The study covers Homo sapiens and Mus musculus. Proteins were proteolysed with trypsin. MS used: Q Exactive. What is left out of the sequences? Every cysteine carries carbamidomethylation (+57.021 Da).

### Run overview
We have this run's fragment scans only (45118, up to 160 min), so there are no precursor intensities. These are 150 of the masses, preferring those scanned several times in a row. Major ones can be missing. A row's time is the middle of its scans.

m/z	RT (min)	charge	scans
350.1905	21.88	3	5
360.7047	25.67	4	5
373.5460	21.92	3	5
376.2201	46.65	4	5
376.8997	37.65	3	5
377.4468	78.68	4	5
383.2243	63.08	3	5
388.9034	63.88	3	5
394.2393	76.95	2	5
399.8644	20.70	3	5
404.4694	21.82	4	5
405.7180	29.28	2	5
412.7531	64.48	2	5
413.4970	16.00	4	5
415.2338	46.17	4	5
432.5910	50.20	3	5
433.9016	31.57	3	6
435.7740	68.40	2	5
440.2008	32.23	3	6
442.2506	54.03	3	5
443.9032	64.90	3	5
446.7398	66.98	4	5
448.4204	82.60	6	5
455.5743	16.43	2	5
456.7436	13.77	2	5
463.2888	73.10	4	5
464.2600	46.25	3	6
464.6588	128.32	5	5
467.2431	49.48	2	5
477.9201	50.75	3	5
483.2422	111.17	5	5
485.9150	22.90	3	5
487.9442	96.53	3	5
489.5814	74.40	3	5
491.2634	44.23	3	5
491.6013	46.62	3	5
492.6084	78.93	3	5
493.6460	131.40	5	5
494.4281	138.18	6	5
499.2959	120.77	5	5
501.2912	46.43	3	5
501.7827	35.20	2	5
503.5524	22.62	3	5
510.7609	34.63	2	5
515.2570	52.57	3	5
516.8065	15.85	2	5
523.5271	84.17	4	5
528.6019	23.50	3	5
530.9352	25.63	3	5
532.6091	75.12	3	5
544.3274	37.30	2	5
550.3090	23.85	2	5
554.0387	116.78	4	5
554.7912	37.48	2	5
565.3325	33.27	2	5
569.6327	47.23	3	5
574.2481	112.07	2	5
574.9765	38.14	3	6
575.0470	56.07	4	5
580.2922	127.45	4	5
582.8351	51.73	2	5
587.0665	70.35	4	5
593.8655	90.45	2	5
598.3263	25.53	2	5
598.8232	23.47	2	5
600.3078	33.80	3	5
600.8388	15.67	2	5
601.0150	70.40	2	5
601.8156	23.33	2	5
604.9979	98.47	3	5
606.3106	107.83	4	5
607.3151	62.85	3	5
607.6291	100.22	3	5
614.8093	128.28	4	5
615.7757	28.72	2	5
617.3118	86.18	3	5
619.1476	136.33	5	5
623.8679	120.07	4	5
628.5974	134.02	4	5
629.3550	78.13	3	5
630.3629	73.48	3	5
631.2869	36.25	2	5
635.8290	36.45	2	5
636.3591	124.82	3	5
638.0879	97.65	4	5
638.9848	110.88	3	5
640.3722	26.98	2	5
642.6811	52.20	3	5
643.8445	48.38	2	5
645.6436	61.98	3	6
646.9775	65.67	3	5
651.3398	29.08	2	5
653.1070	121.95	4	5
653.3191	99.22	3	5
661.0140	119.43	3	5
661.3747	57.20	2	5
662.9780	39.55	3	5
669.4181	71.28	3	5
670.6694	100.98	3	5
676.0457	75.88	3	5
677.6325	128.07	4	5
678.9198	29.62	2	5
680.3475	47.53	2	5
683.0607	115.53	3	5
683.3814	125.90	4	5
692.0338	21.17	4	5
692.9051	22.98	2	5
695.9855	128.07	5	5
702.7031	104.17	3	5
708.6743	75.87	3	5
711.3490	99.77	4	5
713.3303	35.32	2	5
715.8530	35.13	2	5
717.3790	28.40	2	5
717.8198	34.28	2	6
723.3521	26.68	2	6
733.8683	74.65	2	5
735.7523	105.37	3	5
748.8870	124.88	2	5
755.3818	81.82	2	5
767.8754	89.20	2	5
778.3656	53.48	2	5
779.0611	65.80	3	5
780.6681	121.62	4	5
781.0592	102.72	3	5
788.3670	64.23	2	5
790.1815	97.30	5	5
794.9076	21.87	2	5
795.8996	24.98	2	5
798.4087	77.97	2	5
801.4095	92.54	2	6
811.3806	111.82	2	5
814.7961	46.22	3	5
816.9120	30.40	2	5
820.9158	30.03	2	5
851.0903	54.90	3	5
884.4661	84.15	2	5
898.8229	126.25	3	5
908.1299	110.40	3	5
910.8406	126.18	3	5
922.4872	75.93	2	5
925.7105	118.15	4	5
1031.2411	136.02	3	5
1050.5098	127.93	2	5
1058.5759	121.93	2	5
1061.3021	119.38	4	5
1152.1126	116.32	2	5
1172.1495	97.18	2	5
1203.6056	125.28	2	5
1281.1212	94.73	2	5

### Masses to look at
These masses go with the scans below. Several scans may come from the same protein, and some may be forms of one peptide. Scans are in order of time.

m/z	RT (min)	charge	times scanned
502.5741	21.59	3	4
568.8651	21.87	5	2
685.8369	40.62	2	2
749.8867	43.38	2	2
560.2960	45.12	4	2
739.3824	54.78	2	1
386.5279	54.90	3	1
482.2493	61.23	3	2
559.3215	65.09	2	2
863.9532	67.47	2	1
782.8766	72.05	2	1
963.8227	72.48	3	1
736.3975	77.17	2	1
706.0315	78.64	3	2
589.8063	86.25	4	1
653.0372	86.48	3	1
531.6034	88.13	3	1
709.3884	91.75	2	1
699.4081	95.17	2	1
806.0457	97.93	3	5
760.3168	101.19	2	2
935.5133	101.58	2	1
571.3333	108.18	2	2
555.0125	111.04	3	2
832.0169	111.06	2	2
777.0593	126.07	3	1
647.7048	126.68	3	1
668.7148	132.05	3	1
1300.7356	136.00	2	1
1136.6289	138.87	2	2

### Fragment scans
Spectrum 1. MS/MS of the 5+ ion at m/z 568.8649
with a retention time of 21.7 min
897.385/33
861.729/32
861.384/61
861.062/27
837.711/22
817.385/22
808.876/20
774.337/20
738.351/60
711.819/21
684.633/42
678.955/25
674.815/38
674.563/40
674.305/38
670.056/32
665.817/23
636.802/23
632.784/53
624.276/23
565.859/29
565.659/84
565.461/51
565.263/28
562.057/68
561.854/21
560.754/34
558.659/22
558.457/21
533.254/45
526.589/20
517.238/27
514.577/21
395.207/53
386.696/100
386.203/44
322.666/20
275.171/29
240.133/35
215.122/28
Leading candidate: unknown

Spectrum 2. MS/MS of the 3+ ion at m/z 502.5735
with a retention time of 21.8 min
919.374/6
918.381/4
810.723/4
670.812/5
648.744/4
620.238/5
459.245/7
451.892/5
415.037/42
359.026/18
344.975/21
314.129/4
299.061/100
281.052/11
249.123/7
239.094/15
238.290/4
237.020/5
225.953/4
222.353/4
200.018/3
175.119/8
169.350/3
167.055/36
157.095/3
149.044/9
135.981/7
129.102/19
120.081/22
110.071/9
Leading candidate: unknown

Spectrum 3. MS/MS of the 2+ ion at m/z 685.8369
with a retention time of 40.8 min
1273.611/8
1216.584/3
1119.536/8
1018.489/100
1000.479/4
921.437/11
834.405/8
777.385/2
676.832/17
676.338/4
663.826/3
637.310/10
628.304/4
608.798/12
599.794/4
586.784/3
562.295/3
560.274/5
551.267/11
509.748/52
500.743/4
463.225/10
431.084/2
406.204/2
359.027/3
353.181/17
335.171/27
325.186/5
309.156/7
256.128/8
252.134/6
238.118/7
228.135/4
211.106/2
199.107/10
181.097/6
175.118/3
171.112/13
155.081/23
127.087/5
Leading candidate: PGPTPSGTNVGSSGR
Assignment confidence: 0.99
Fragment matches: {"127.087": "a2", "155.081": "b2", "171.112": "int PT-CO", "175.118": "y1", "181.097": "int PT-H2O", "199.107": "int PT", "238.118": "int GPT-H2O", "252.134": "b3", "256.128": "int GPT", "325.186": "a4", "335.171": "b4-H2O", "353.181": "b4", "406.204": "y4", "463.225": "y5", "500.743": "y11-H2O(2+)", "509.748": "y11(2+)", "551.267": "y12-H2O(2+)", "560.274": "y12(2+)", "562.295": "y6", "599.794": "y13-H2O(2+)", "608.798": "y13(2+)", "628.304": "y14-H2O(2+)", "637.310": "y14(2+)", "676.338": "y7", "676.832": "parent-H2O(2+)", "777.385": "y8", "834.405": "y9", "921.437": "y10", "1000.479": "y11-H2O", "1018.489": "y11", "1119.536": "y12", "1216.584": "y13", "1273.611": "y14"}

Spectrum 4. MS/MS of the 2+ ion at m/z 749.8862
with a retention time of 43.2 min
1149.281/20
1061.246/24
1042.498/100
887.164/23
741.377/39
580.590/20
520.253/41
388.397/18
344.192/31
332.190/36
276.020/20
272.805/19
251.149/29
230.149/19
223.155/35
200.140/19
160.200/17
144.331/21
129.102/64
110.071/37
Leading candidate: TKNIPEAHQDAFK
Assignment confidence: 0.90
Fragment matches: {"110.071": "immonium H", "129.102": "y1-H2O", "230.149": "b2", "344.192": "b3", "741.377": "parent-NH3(2+)", "1042.498": "y9"}

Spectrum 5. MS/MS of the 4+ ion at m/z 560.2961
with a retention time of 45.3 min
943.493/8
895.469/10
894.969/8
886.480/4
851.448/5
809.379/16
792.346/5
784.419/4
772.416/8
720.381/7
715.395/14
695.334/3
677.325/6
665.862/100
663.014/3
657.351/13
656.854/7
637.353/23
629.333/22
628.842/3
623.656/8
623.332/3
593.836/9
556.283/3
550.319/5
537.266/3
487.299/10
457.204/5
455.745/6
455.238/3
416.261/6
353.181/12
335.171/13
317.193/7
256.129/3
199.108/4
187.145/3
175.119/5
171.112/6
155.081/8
Relative to scan 3, the neutral mass is about 867.50 Da heavier. The peaks in common include scan 3's b2, b4 and y1. Shifted by that mass, divided by the ion's charge: scan 3's y11(2+) to 943.493 (y20(2+) here).
Leading candidate: PGPTPSGTNVGSSGRSPSKAVAAR
Assignment confidence: 0.99
Fragment matches: {"155.081": "b2", "171.112": "int AV", "175.119": "y1", "199.108": "int PT", "256.129": "int GPT", "317.193": "y3", "335.171": "b4-H2O", "353.181": "b4", "416.261": "y4", "457.204": "int PSGTN", "487.299": "y5", "537.266": "b6", "550.319": "y11(2+)", "593.836": "y12(2+)", "628.842": "y13-NH3(2+)", "629.333": "y20(3+)", "637.353": "y13(2+)", "656.854": "y14-H2O(2+)", "657.351": "y14-NH3(2+)", "663.014": "y21(3+)", "665.862": "y14(2+)", "677.325": "b8-H2O", "695.334": "b8", "715.395": "y15(2+)", "772.416": "y16(2+)", "792.346": "b9-NH3", "809.379": "b9", "851.448": "y18(2+)", "894.969": "y19(2+)", "895.469": "y19(2+) 13C", "943.493": "y20(2+)"}

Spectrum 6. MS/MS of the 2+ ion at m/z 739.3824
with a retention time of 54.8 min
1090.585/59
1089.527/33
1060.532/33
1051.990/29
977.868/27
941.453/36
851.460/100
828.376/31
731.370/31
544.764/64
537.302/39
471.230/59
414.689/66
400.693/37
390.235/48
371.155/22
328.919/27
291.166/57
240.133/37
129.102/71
Leading candidate: RQYENHIFVGSK
Assignment confidence: 0.90
Fragment matches: {"129.102": "y1-H2O", "291.166": "y3", "390.235": "y4", "414.689": "b6(2+)", "471.230": "b7(2+)", "537.302": "y5", "544.764": "b8(2+)", "828.376": "b6", "941.453": "b7"}

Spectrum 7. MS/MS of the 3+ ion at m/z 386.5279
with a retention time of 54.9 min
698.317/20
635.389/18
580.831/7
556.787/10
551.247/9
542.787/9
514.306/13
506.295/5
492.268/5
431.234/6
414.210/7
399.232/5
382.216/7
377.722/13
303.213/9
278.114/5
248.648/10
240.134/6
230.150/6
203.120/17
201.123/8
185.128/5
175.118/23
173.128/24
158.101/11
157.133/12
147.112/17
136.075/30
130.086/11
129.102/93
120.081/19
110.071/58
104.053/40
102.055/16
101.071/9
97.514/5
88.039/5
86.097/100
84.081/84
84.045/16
Leading candidate: MVTKFGMSEK
Assignment confidence: 0.90
Fragment matches: {"84.045": "immonium E-H2O", "84.081": "immonium K-NH3", "102.055": "immonium E", "104.053": "immonium M", "120.081": "immonium F", "129.102": "y1-H2O", "130.086": "y1-NH3", "147.112": "y1", "203.120": "a2", "551.247": "y5", "698.317": "y6"}

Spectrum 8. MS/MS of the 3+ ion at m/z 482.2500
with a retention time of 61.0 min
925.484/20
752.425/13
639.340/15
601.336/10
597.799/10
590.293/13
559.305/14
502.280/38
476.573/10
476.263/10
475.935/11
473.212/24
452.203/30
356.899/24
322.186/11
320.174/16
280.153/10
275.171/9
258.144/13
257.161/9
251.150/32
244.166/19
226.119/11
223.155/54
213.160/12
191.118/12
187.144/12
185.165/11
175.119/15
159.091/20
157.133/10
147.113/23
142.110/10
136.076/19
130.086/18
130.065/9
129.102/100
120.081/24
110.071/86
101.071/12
Leading candidate: HIAFSGNKWEQK
Assignment confidence: 0.90
Fragment matches: {"101.071": "immonium Q", "110.071": "immonium H", "120.081": "immonium F", "129.102": "y1-H2O", "130.086": "y1-NH3", "147.113": "y1", "159.091": "immonium W", "223.155": "a2", "251.150": "b2", "257.161": "y2-H2O", "258.144": "y2-NH3", "275.171": "y2", "322.186": "b3", "476.573": "parent-NH3(3+)", "590.293": "y4", "597.799": "y10(2+)"}

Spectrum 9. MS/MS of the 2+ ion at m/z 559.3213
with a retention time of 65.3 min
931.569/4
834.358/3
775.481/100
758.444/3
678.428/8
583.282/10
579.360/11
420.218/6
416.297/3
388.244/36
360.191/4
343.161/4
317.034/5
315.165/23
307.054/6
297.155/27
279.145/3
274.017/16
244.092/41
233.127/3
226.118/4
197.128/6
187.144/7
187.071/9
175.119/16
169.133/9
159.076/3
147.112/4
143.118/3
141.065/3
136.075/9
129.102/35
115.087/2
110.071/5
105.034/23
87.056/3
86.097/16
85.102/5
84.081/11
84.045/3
Leading candidate: ADGVPVYLKR
Assignment confidence: 0.99
Fragment matches: {"84.081": "immonium K-NH3", "86.097": "immonium L/I", "136.075": "immonium Y", "159.076": "a2", "169.133": "int VP-CO", "175.119": "y1", "187.071": "b2", "197.128": "int VP", "244.092": "b3", "315.165": "a4", "343.161": "b4", "360.191": "int PVY", "388.244": "y6(2+)", "416.297": "y3", "579.360": "y4", "678.428": "y5", "775.481": "y6", "931.569": "y8"}

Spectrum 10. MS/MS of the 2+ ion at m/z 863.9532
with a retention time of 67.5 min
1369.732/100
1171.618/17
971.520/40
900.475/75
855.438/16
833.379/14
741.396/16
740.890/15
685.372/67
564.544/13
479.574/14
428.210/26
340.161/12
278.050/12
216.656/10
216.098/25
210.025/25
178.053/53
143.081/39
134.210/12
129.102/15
Leading candidate: AASQPTSLAPEKLREE
Assignment confidence: 0.90
Fragment matches: {"143.081": "b2", "216.098": "int SQ", "340.161": "b4-H2O", "685.372": "y12(2+)", "740.890": "y13-NH3(2+)", "741.396": "y13-NH3(2+) 13C", "855.438": "parent-NH3(2+)", "900.475": "y7", "971.520": "y8", "1171.618": "y10", "1369.732": "y12"}

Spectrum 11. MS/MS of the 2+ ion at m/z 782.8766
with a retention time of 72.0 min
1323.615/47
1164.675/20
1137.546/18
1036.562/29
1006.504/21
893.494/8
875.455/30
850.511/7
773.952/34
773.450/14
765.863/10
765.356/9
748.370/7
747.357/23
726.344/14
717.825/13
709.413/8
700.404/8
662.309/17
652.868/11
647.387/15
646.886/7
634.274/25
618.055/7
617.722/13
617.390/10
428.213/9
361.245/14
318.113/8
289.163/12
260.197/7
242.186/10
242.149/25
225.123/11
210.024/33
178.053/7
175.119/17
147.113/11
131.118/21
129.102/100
Leading candidate: LQGEMMKLSEENR
Assignment confidence: 0.99
Fragment matches: {"175.119": "y1", "225.123": "b2-NH3", "242.149": "b2", "289.163": "y2", "318.113": "int GEM", "428.213": "b4", "634.274": "y5", "662.309": "y11(2+)", "717.825": "y12-NH3(2+)", "726.344": "y12(2+)", "747.357": "y6", "875.455": "y7", "1006.504": "y8", "1137.546": "y9", "1323.615": "y11"}

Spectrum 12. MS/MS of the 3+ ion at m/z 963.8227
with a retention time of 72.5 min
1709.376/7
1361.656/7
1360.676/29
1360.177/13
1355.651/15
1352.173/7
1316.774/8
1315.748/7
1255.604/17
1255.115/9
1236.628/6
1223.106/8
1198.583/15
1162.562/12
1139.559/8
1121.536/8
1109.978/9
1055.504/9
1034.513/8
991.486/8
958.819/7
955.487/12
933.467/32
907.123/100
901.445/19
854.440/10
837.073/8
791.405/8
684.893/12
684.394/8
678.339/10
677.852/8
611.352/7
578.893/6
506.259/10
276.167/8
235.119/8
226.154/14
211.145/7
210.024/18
Leading candidate: AVPLNASKQDGPMPKPHSVSLNDTETR
Assignment confidence: 0.90
Fragment matches: {"276.167": "y2", "506.259": "y4", "611.352": "int PLNASK", "678.339": "y12(2+)", "907.123": "y25(3+)", "933.467": "y17(2+)", "1034.513": "y9", "1121.536": "y10", "1162.562": "y21(2+)", "1255.115": "y23(2+)", "1355.651": "y12", "1360.177": "y25(2+)", "1360.676": "y25(2+) 13C"}

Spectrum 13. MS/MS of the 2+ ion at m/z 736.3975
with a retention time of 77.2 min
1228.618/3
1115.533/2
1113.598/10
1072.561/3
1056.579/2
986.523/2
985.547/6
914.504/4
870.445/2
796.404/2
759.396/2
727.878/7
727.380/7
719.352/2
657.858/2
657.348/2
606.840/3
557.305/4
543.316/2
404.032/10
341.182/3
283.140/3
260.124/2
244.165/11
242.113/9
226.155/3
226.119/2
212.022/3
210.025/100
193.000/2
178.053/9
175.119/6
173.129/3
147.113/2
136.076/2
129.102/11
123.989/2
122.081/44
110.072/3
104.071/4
Leading candidate: ASTVGAAGWKGELPK
Assignment confidence: 0.99
Fragment matches: {"129.102": "y1-H2O", "147.113": "y1", "226.155": "y2-H2O", "242.113": "b3-H2O", "244.165": "y2", "260.124": "b3", "341.182": "b4-H2O", "543.316": "y5", "557.305": "y11(2+)", "606.840": "y12(2+)", "727.380": "parent-H2O(2+)", "727.878": "parent-NH3(2+)", "914.504": "y8", "985.547": "y9", "986.523": "b11", "1056.579": "y10", "1113.598": "y11", "1115.533": "b12", "1228.618": "b13"}

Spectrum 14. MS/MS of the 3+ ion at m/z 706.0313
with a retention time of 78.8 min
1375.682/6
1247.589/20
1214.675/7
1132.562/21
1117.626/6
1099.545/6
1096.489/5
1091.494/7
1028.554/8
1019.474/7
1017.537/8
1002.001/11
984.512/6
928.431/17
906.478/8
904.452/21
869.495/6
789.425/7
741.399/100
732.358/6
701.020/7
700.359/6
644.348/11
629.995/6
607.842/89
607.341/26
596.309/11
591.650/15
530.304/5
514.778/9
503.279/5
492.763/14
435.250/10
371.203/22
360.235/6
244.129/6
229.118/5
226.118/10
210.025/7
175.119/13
Leading candidate: IDDLRYQIDDKPNNQIR
Assignment confidence: 0.99
Fragment matches: {"175.119": "y1", "229.118": "b2", "244.129": "int DK", "371.203": "y6(2+)", "435.250": "y7(2+)", "492.763": "y8(2+)", "530.304": "y4", "591.650": "y14(3+)", "596.309": "b5-NH3", "629.995": "y15(3+)", "644.348": "y5", "700.359": "parent-NH3(3+)", "741.399": "y6", "869.495": "y7", "904.452": "b7", "984.512": "y8", "1002.001": "y16(2+)", "1017.537": "b8", "1099.545": "y9", "1132.562": "b9", "1247.589": "b10", "1375.682": "b11"}
Another precursor seems to contribute: IRMEPWDYPAKQEDKGR, charge 3, m/z 707.02; its peaks: y3 360.235, y6 732.358, b7 928.431, b8 1091.494

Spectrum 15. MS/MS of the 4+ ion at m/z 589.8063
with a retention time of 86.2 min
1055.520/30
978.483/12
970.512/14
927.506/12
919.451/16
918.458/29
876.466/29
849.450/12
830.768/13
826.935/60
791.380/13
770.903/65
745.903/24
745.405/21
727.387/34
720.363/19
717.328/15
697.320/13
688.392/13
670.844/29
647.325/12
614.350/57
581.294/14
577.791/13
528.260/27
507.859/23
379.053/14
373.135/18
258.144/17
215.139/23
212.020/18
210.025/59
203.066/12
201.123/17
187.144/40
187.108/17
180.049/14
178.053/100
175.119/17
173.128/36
Leading candidate: LTSDSTVYDYAGKNKVPELQK
Assignment confidence: 0.90
Fragment matches: {"187.144": "a2", "215.139": "b2", "258.144": "y2-NH3", "614.350": "y5", "745.405": "y13(2+)", "745.903": "y13(2+) 13C", "826.935": "y14(2+)", "876.466": "y15(2+)", "970.512": "y17(2+)"}

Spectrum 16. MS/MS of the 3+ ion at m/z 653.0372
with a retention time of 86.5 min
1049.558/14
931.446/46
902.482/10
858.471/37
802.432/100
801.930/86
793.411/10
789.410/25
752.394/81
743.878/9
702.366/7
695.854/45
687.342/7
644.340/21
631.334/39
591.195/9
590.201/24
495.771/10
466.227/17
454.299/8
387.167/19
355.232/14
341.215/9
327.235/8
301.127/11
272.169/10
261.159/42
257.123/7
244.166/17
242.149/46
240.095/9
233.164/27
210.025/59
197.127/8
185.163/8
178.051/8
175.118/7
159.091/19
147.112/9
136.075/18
Leading candidate: GALIVLEGVDRAGKSTQSR
Assignment confidence: 0.90
Fragment matches: {"175.118": "y1", "242.149": "b3", "327.235": "a4", "355.232": "b4", "454.299": "b5", "495.771": "y9(2+)", "631.334": "y12(2+)", "687.342": "y13-NH3(2+)", "695.854": "y13(2+)", "743.878": "y14-NH3(2+)", "752.394": "y14(2+)", "793.411": "y15-NH3(2+)", "801.930": "y15(2+)", "802.432": "y15(2+) 13C", "858.471": "y16(2+)"}

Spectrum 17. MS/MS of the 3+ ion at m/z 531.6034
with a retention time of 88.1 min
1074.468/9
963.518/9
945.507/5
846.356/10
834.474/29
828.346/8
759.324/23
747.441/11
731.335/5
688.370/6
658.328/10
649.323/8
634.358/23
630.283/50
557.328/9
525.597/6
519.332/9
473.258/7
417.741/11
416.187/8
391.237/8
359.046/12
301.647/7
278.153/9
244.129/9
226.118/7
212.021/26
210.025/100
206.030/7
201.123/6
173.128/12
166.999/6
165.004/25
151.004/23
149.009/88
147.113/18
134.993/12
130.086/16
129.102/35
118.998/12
Leading candidate: DRGSDVESLDKLMK
Assignment confidence: 0.99
Fragment matches: {"129.102": "y1-H2O", "130.086": "y1-NH3", "147.113": "y1", "173.128": "int SL-CO", "201.123": "int SL", "244.129": "int DK", "278.153": "y2", "391.237": "y3", "416.187": "b4", "417.741": "y7(2+)", "473.258": "y8-H2O(2+)", "519.332": "y4", "525.597": "parent-H2O(3+)", "630.283": "b6", "634.358": "y5", "649.323": "b12-H2O(2+)", "658.328": "b12(2+)", "731.335": "a7", "747.441": "y6", "759.324": "b7", "828.346": "b8-H2O", "834.474": "y7", "846.356": "b8", "945.507": "y8-H2O", "963.518": "y8", "1074.468": "b10"}

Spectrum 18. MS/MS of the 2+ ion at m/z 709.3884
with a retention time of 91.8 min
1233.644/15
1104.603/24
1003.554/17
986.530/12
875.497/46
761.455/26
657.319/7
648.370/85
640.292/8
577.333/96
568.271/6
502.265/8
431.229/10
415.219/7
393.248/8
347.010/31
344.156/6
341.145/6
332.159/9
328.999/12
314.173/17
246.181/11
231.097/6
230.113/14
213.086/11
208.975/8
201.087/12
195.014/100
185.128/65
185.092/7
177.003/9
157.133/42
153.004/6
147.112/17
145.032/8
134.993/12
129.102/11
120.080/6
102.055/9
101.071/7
Leading candidate: LAETQNIAPSFVK
Assignment confidence: 0.99
Fragment matches: {"101.071": "immonium Q", "102.055": "immonium E", "120.080": "immonium F", "129.102": "y1-H2O", "147.112": "y1", "157.133": "a2", "185.092": "int PS", "185.128": "b2", "201.087": "int AE", "213.086": "int ET-H2O", "230.113": "int TQ", "231.097": "int ET", "246.181": "y2", "314.173": "b3", "332.159": "int PSF", "344.156": "int TQN", "393.248": "y3", "415.219": "b4", "431.229": "int PSFV", "577.333": "y5", "640.292": "b6-NH3", "648.370": "y6", "657.319": "b6", "761.455": "y7", "875.497": "y8", "986.530": "y9-NH3", "1003.554": "y9", "1104.603": "y10", "1233.644": "y11"}

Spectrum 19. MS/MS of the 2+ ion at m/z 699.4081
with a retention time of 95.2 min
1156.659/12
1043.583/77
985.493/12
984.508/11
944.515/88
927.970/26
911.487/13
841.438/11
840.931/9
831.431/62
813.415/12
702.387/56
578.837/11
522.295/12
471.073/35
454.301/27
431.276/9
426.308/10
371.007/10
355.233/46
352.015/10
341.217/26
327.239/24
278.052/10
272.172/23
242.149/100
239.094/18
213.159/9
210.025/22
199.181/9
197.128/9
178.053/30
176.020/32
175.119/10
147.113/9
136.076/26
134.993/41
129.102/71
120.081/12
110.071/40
Against scan 16, the neutral mass is about 559.29 Da lighter. Shared peaks include scan 16's b3, b4 and b5. Moved by the same mass, divided by the ion's charge: that scan's y15(2+) to 522.295 (y10(2+) here), y16(2+) to 578.837 (y11(2+) here).
Leading candidate: GALIVLEGVDRAGK
Assignment confidence: 0.99
Fragment matches: {"129.102": "y1-H2O", "147.113": "y1", "213.159": "int IV", "242.149": "b3", "327.239": "a4", "355.233": "b4", "426.308": "a5", "431.276": "y4", "454.301": "b5", "522.295": "y10(2+)", "578.837": "y11(2+)", "702.387": "y7", "813.415": "y8-H2O", "831.431": "y8", "944.515": "y9", "1043.583": "y10", "1156.659": "y11"}

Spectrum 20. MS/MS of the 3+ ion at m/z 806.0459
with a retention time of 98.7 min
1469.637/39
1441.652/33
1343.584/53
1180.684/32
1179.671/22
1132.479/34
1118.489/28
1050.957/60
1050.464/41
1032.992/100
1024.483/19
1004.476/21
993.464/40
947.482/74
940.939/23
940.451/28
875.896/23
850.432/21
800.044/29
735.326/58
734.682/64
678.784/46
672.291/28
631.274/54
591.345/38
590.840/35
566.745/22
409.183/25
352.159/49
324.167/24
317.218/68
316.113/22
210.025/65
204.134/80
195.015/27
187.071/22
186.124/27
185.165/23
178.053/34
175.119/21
Leading candidate: [Acetyl]-KAHNIEDDSRM[Oxidation]NPEFADQIK
Assignment confidence: 0.35
Other candidates: K[Acetyl]AHNIEDDSRM[Oxidation]NPEFADQIK (0.10)
The peaks do not settle the modification site.
Fragment matches for the leading candidate: {"735.326": "b12(2+)", "800.044": "parent-H2O(3+)", "850.432": "y7", "947.482": "y8", "1441.652": "a12", "1469.637": "b12"}

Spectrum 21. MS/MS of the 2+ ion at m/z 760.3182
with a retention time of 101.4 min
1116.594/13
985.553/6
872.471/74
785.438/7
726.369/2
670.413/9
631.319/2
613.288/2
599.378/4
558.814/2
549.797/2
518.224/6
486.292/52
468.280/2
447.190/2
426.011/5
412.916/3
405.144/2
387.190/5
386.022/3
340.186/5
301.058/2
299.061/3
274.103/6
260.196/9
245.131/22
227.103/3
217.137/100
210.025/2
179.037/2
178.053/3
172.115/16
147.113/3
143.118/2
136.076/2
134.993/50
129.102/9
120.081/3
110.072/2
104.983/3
Leading candidate: unknown

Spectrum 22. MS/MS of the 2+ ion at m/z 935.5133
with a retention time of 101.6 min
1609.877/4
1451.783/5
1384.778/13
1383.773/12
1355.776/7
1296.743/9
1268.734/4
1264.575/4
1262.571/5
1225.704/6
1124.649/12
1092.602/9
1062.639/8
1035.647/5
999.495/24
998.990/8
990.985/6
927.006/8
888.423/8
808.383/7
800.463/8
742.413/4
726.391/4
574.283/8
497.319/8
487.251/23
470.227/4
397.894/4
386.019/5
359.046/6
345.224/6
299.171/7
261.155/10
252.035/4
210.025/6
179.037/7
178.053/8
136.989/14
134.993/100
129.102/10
Leading candidate: NRLLPQGLAVYASPENK
Assignment confidence: 0.90
Fragment matches: {"129.102": "y1-H2O", "261.155": "y2", "299.171": "int QGL", "470.227": "y4-NH3", "487.251": "y4", "497.319": "b4", "574.283": "y5", "808.383": "y7", "927.006": "parent-NH3(2+)", "1062.639": "b10", "1225.704": "b11", "1296.743": "b12", "1355.776": "a13", "1383.773": "b13", "1384.778": "b13 13C", "1609.877": "b15"}

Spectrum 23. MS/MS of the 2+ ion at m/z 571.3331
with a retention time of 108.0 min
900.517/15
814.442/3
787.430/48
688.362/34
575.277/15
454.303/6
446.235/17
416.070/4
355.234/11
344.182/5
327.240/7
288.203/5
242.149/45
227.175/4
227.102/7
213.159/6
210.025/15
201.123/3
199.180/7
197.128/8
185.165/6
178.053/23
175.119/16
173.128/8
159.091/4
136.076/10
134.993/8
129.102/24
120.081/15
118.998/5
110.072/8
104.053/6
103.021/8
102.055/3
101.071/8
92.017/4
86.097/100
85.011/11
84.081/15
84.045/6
Relative to scan 19, the neutral mass is about 256.15 Da lighter. The peaks in common include that scan's b3, b4 and b5. Shifted by that mass: that scan's y7 to 446.235 (y4 here), y8 to 575.277 (y5 here), y9 to 688.362 (y6 here), y10 to 787.430 (y7 here), y11 to 900.517 (y8 here).
Leading candidate: GALIVLEGVDR
Assignment confidence: 0.99
Fragment matches: {"84.045": "immonium E-H2O", "86.097": "immonium L/I", "101.071": "a2", "102.055": "immonium E", "175.119": "y1", "185.165": "int IV-CO", "199.180": "int LI-CO", "213.159": "int IV", "227.175": "int LI", "242.149": "b3", "327.240": "a4", "355.234": "b4", "446.235": "y4", "454.303": "b5", "575.277": "y5", "688.362": "y6", "787.430": "y7", "900.517": "y8"}

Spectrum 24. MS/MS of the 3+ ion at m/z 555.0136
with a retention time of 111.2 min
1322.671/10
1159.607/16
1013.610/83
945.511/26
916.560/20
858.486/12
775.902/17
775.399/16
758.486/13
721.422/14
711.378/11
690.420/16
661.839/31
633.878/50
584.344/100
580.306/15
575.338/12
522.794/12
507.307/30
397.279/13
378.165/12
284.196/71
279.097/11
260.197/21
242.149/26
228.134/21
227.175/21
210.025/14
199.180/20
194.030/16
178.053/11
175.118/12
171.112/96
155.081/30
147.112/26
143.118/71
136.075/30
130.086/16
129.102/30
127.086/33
Leading candidate: GILLVGPPGTGKTLLAR
Assignment confidence: 0.99
Fragment matches: {"127.086": "int GP-CO", "143.118": "a2", "155.081": "int GP", "171.112": "b2", "175.118": "y1", "199.180": "int IL-CO", "227.175": "int IL", "284.196": "b3", "397.279": "b4", "507.307": "y10(2+)", "575.338": "y12-H2O(2+)", "584.344": "y12(2+)", "633.878": "y13(2+)", "690.420": "y14(2+)", "758.486": "y7", "916.560": "y9", "1013.610": "y10"}

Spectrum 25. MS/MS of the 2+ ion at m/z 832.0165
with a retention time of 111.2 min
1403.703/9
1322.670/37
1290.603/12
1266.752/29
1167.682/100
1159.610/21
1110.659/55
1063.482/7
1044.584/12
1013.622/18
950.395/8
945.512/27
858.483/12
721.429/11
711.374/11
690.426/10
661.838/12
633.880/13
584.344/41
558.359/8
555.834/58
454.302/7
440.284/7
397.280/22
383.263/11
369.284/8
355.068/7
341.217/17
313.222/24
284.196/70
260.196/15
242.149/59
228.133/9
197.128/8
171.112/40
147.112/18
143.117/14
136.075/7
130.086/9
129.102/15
The same neutral mass as scan 24, in a different charge state and at about the same time. The peaks in common include that scan's b2, b3, b4, y12(2+), y13(2+) and y14(2+).
Leading candidate: GILLVGPPGTGKTLLAR
Assignment confidence: 0.90
Fragment matches: {"143.117": "a2", "171.112": "b2", "284.196": "b3", "369.284": "a4", "383.263": "int LLVG", "397.280": "b4", "555.834": "y11(2+)", "584.344": "y12(2+)", "633.880": "y13(2+)", "690.426": "y14(2+)", "1110.659": "y11", "1167.682": "y12", "1266.752": "y13"}

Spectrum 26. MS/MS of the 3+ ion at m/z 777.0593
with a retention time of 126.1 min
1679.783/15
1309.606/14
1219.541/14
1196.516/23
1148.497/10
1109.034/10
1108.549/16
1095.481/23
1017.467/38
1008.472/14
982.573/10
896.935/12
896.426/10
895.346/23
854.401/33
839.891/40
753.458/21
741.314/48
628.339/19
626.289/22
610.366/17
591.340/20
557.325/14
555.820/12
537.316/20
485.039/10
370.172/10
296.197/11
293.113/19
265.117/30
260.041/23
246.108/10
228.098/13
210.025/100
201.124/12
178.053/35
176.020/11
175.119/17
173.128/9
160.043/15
Leading candidate: ISLLQREAAQAMYIDSYNSR
Assignment confidence: 0.99
Fragment matches: {"173.128": "a2", "175.119": "y1", "201.124": "b2", "296.197": "b3-H2O", "555.820": "b10(2+)", "591.340": "b11(2+)", "626.289": "y5", "741.314": "y6", "854.401": "y7", "982.573": "b9", "1008.472": "y17(2+)", "1017.467": "y8", "1108.549": "y19(2+)", "1148.497": "y9", "1219.541": "y10"}

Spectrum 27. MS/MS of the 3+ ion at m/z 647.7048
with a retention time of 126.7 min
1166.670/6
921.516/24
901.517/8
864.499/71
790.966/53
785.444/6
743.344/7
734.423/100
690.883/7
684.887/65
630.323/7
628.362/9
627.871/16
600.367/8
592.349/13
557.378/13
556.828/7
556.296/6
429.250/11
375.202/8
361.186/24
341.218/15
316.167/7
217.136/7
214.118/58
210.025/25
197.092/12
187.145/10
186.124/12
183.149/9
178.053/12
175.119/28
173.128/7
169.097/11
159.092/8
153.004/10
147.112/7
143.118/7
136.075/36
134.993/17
Leading candidate: VNFLVNAAGINRDGLLVR
Assignment confidence: 0.99
Fragment matches: {"175.119": "y1", "186.124": "a2", "197.092": "b2-NH3", "214.118": "b2", "361.186": "b3", "375.202": "int NFL", "556.828": "y10(2+)", "557.378": "y5", "592.349": "y11(2+)", "627.871": "y12(2+)", "684.887": "y13(2+)", "734.423": "y14(2+)", "790.966": "y15(2+)", "864.499": "y16(2+)", "921.516": "y17(2+)", "1166.670": "y11-NH3"}

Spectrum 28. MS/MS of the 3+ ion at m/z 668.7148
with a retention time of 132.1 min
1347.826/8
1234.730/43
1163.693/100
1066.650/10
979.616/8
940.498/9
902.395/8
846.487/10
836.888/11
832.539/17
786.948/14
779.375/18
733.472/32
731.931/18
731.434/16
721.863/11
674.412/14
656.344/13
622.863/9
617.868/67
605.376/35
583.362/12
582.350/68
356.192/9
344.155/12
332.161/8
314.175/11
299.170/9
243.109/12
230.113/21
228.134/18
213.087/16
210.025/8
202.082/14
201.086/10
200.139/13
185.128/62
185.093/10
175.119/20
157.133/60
Compared with scan 18, this peptide measures about 586.36 Da heavier. Recurring here: scan 18's b2 and b3. Shifted by that mass: scan 18's y1 to 733.472 (y6 here), y2 to 832.539 (y7 here), y3 to 979.616 (y8 here), y5 to 1163.693 (y10 here), y6 to 1234.730 (y11 here).
Leading candidate: LAETQNIAPSFVKGFLLR
Assignment confidence: 0.99
Fragment matches: {"157.133": "a2", "175.119": "y1", "185.093": "int PS", "185.128": "b2", "200.139": "int NI-CO", "201.086": "int AE", "228.134": "int NI", "230.113": "int TQ", "243.109": "int QN", "299.170": "int NIA", "314.175": "b3", "332.161": "int PSF", "344.155": "int TQN", "356.192": "int QNI", "582.350": "y10(2+)", "605.376": "y5", "617.868": "y11(2+)", "674.412": "y12(2+)", "731.434": "y13(2+)", "731.931": "y13(2+) 13C", "733.472": "y6", "786.948": "y14-NH3(2+)", "832.539": "y7", "979.616": "y8", "1066.650": "y9", "1163.693": "y10", "1234.730": "y11", "1347.826": "y12"}

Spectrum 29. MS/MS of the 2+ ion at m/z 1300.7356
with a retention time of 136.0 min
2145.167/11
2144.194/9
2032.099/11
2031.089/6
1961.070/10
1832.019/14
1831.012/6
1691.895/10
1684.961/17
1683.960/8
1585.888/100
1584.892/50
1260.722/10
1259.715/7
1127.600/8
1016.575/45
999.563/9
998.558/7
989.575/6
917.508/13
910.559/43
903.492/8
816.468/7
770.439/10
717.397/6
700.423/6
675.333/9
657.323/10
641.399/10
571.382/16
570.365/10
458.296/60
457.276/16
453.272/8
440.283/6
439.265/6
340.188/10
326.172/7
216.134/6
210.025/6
Leading candidate: ISKQLAEFVPLDYSVPIEIPTIK
Assignment confidence: 0.99
Fragment matches: {"216.134": "int SK", "326.172": "int PLD", "340.188": "int PIE", "439.265": "b4-H2O", "440.283": "y4-H2O", "453.272": "int PIEI", "457.276": "b4", "458.296": "y4", "570.365": "b5", "571.382": "y5", "641.399": "b6", "675.333": "int PLDYSV", "700.423": "y6", "770.439": "b7", "910.559": "y8", "917.508": "b8", "998.558": "b9-H2O", "999.563": "b9-NH3", "1016.575": "b9", "1127.600": "y20-H2O(2+)", "1259.715": "y11", "1584.892": "y14", "1683.960": "y15", "1684.961": "y15 13C", "1831.012": "y16", "2031.089": "y18", "2032.099": "y18 13C", "2144.194": "y19"}

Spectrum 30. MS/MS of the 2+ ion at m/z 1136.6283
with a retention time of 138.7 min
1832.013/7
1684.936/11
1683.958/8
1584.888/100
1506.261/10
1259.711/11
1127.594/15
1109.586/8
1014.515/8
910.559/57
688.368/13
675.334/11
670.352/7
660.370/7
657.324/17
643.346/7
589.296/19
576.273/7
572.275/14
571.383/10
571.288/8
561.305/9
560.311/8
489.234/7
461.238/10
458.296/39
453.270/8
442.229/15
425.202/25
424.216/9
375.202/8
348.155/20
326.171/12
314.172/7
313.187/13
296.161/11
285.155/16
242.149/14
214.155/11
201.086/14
Against scan 29, this peptide measures about 328.21 Da lighter. Recurring here: scan 29's y4, y5, y8, y11, y14 and y15. Shifted by that mass: that scan's b5 to 242.149 (b2 here), b6 to 313.187 (b3 here), b7 to 442.229 (b4 here), b8 to 589.296 (b5 here), b9 to 688.368 (b6 here).
Leading candidate: QLAEFVPLDYSVPIEIPTIK
Assignment confidence: 0.90
Fragment matches: {"201.086": "int AE", "214.155": "a2", "242.149": "b2", "296.161": "b3-NH3", "313.187": "b3", "314.172": "int LAE", "326.171": "int PLD", "348.155": "int AEF", "424.216": "b4-H2O", "425.202": "b4-NH3", "442.229": "b4", "453.270": "int PIEI", "458.296": "y4", "461.238": "int LAEF", "489.234": "int PLDY", "561.305": "a5", "571.288": "b5-H2O", "571.383": "y5", "572.275": "b5-NH3", "589.296": "b5", "660.370": "a6", "670.352": "b6-H2O", "675.334": "int PLDYSV", "688.368": "b6", "910.559": "y8", "1259.711": "y11", "1584.888": "y14", "1683.958": "y15"}

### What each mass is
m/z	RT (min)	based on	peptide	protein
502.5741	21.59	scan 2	unknown	-
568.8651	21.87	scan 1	unknown	-
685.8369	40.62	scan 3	PGPTPSGTNVGSSGR	SEC61B
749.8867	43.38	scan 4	TKNIPEAHQDAFK	YME1L1
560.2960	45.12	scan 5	PGPTPSGTNVGSSGRSPSKAVAAR	SEC61B
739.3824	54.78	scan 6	RQYENHIFVGSK	MRPS30
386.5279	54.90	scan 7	MVTKFGMSEK	YME1L1
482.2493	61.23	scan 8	HIAFSGNKWEQK	MRPL13
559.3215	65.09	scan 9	ADGVPVYLKR	COX7A2L
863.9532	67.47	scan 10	AASQPTSLAPEKLREE	MBOAT7
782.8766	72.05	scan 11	LQGEMMKLSEENR	VAPA
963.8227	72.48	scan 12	AVPLNASKQDGPMPKPHSVSLNDTETR	VAPA
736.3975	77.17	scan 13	ASTVGAAGWKGELPK	DUT
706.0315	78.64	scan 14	IDDLRYQIDDKPNNQIR	MRPS30
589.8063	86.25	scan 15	LTSDSTVYDYAGKNKVPELQK	COX7A2L
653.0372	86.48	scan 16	GALIVLEGVDRAGKSTQSR	DTYMK
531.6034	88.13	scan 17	DRGSDVESLDKLMK	YME1L1
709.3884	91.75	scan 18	LAETQNIAPSFVK	YME1L1
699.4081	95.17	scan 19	GALIVLEGVDRAGK	DTYMK
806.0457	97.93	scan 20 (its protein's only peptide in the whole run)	[Acetyl]-KAHNIEDDSRM[Oxidation]NPEFADQIK (only a guess)	ERC2, if the peptide is right (rests on one peptide)
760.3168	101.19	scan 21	unknown	-
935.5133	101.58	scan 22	NRLLPQGLAVYASPENK	MRPL9
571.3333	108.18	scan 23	GALIVLEGVDR	DTYMK
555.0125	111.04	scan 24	GILLVGPPGTGKTLLAR	YME1L1
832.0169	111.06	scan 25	GILLVGPPGTGKTLLAR	YME1L1
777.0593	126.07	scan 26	ISLLQREAAQAMYIDSYNSR	NDUFAF3
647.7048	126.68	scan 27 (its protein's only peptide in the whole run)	VNFLVNAAGINRDGLLVR	CBR4 (rests on one peptide)
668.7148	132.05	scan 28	LAETQNIAPSFVKGFLLR	YME1L1
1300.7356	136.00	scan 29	ISKQLAEFVPLDYSVPIEIPTIK	MRPS30
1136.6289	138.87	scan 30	QLAEFVPLDYSVPIEIPTIK	MRPS30

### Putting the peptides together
- Scans 3 and 5: 2 peptides of Protein transport protein Sec61 subunit beta (SEC61B, P60468). These scans cover residues 2-25 of its 96 residues.
- Scans 4, 7, 17, 18, 24, 25 and 28: 6 peptides of ATP-dependent zinc metalloprotease YME1L1 (YME1L1, Q96TA2). These scans cover residues 225-269, 374-390 and 688-697 of its 773 residues.
- Scans 6, 14, 29 and 30: 4 peptides of Large ribosomal subunit protein mL65 (MRPS30, Q9NP92). These scans cover residues 226-265 and 276-287 of its 439 residues.
- Scans 9 and 15: 2 peptides of Cytochrome c oxidase subunit 7A2-like, mitochondrial (COX7A2L, O14548). These scans cover residues 45-65 and 70-79 of its 114 residues.
- Scans 11 and 12: 2 peptides of Vesicle-associated membrane protein-associated protein A (VAPA, Q9P0L0). These scans cover residues 147-173 and 182-194 of its 249 residues.
- Scans 16, 19 and 23: 3 peptides of Thymidylate kinase (DTYMK, P23919). These scans cover residues 6-24 of its 212 residues.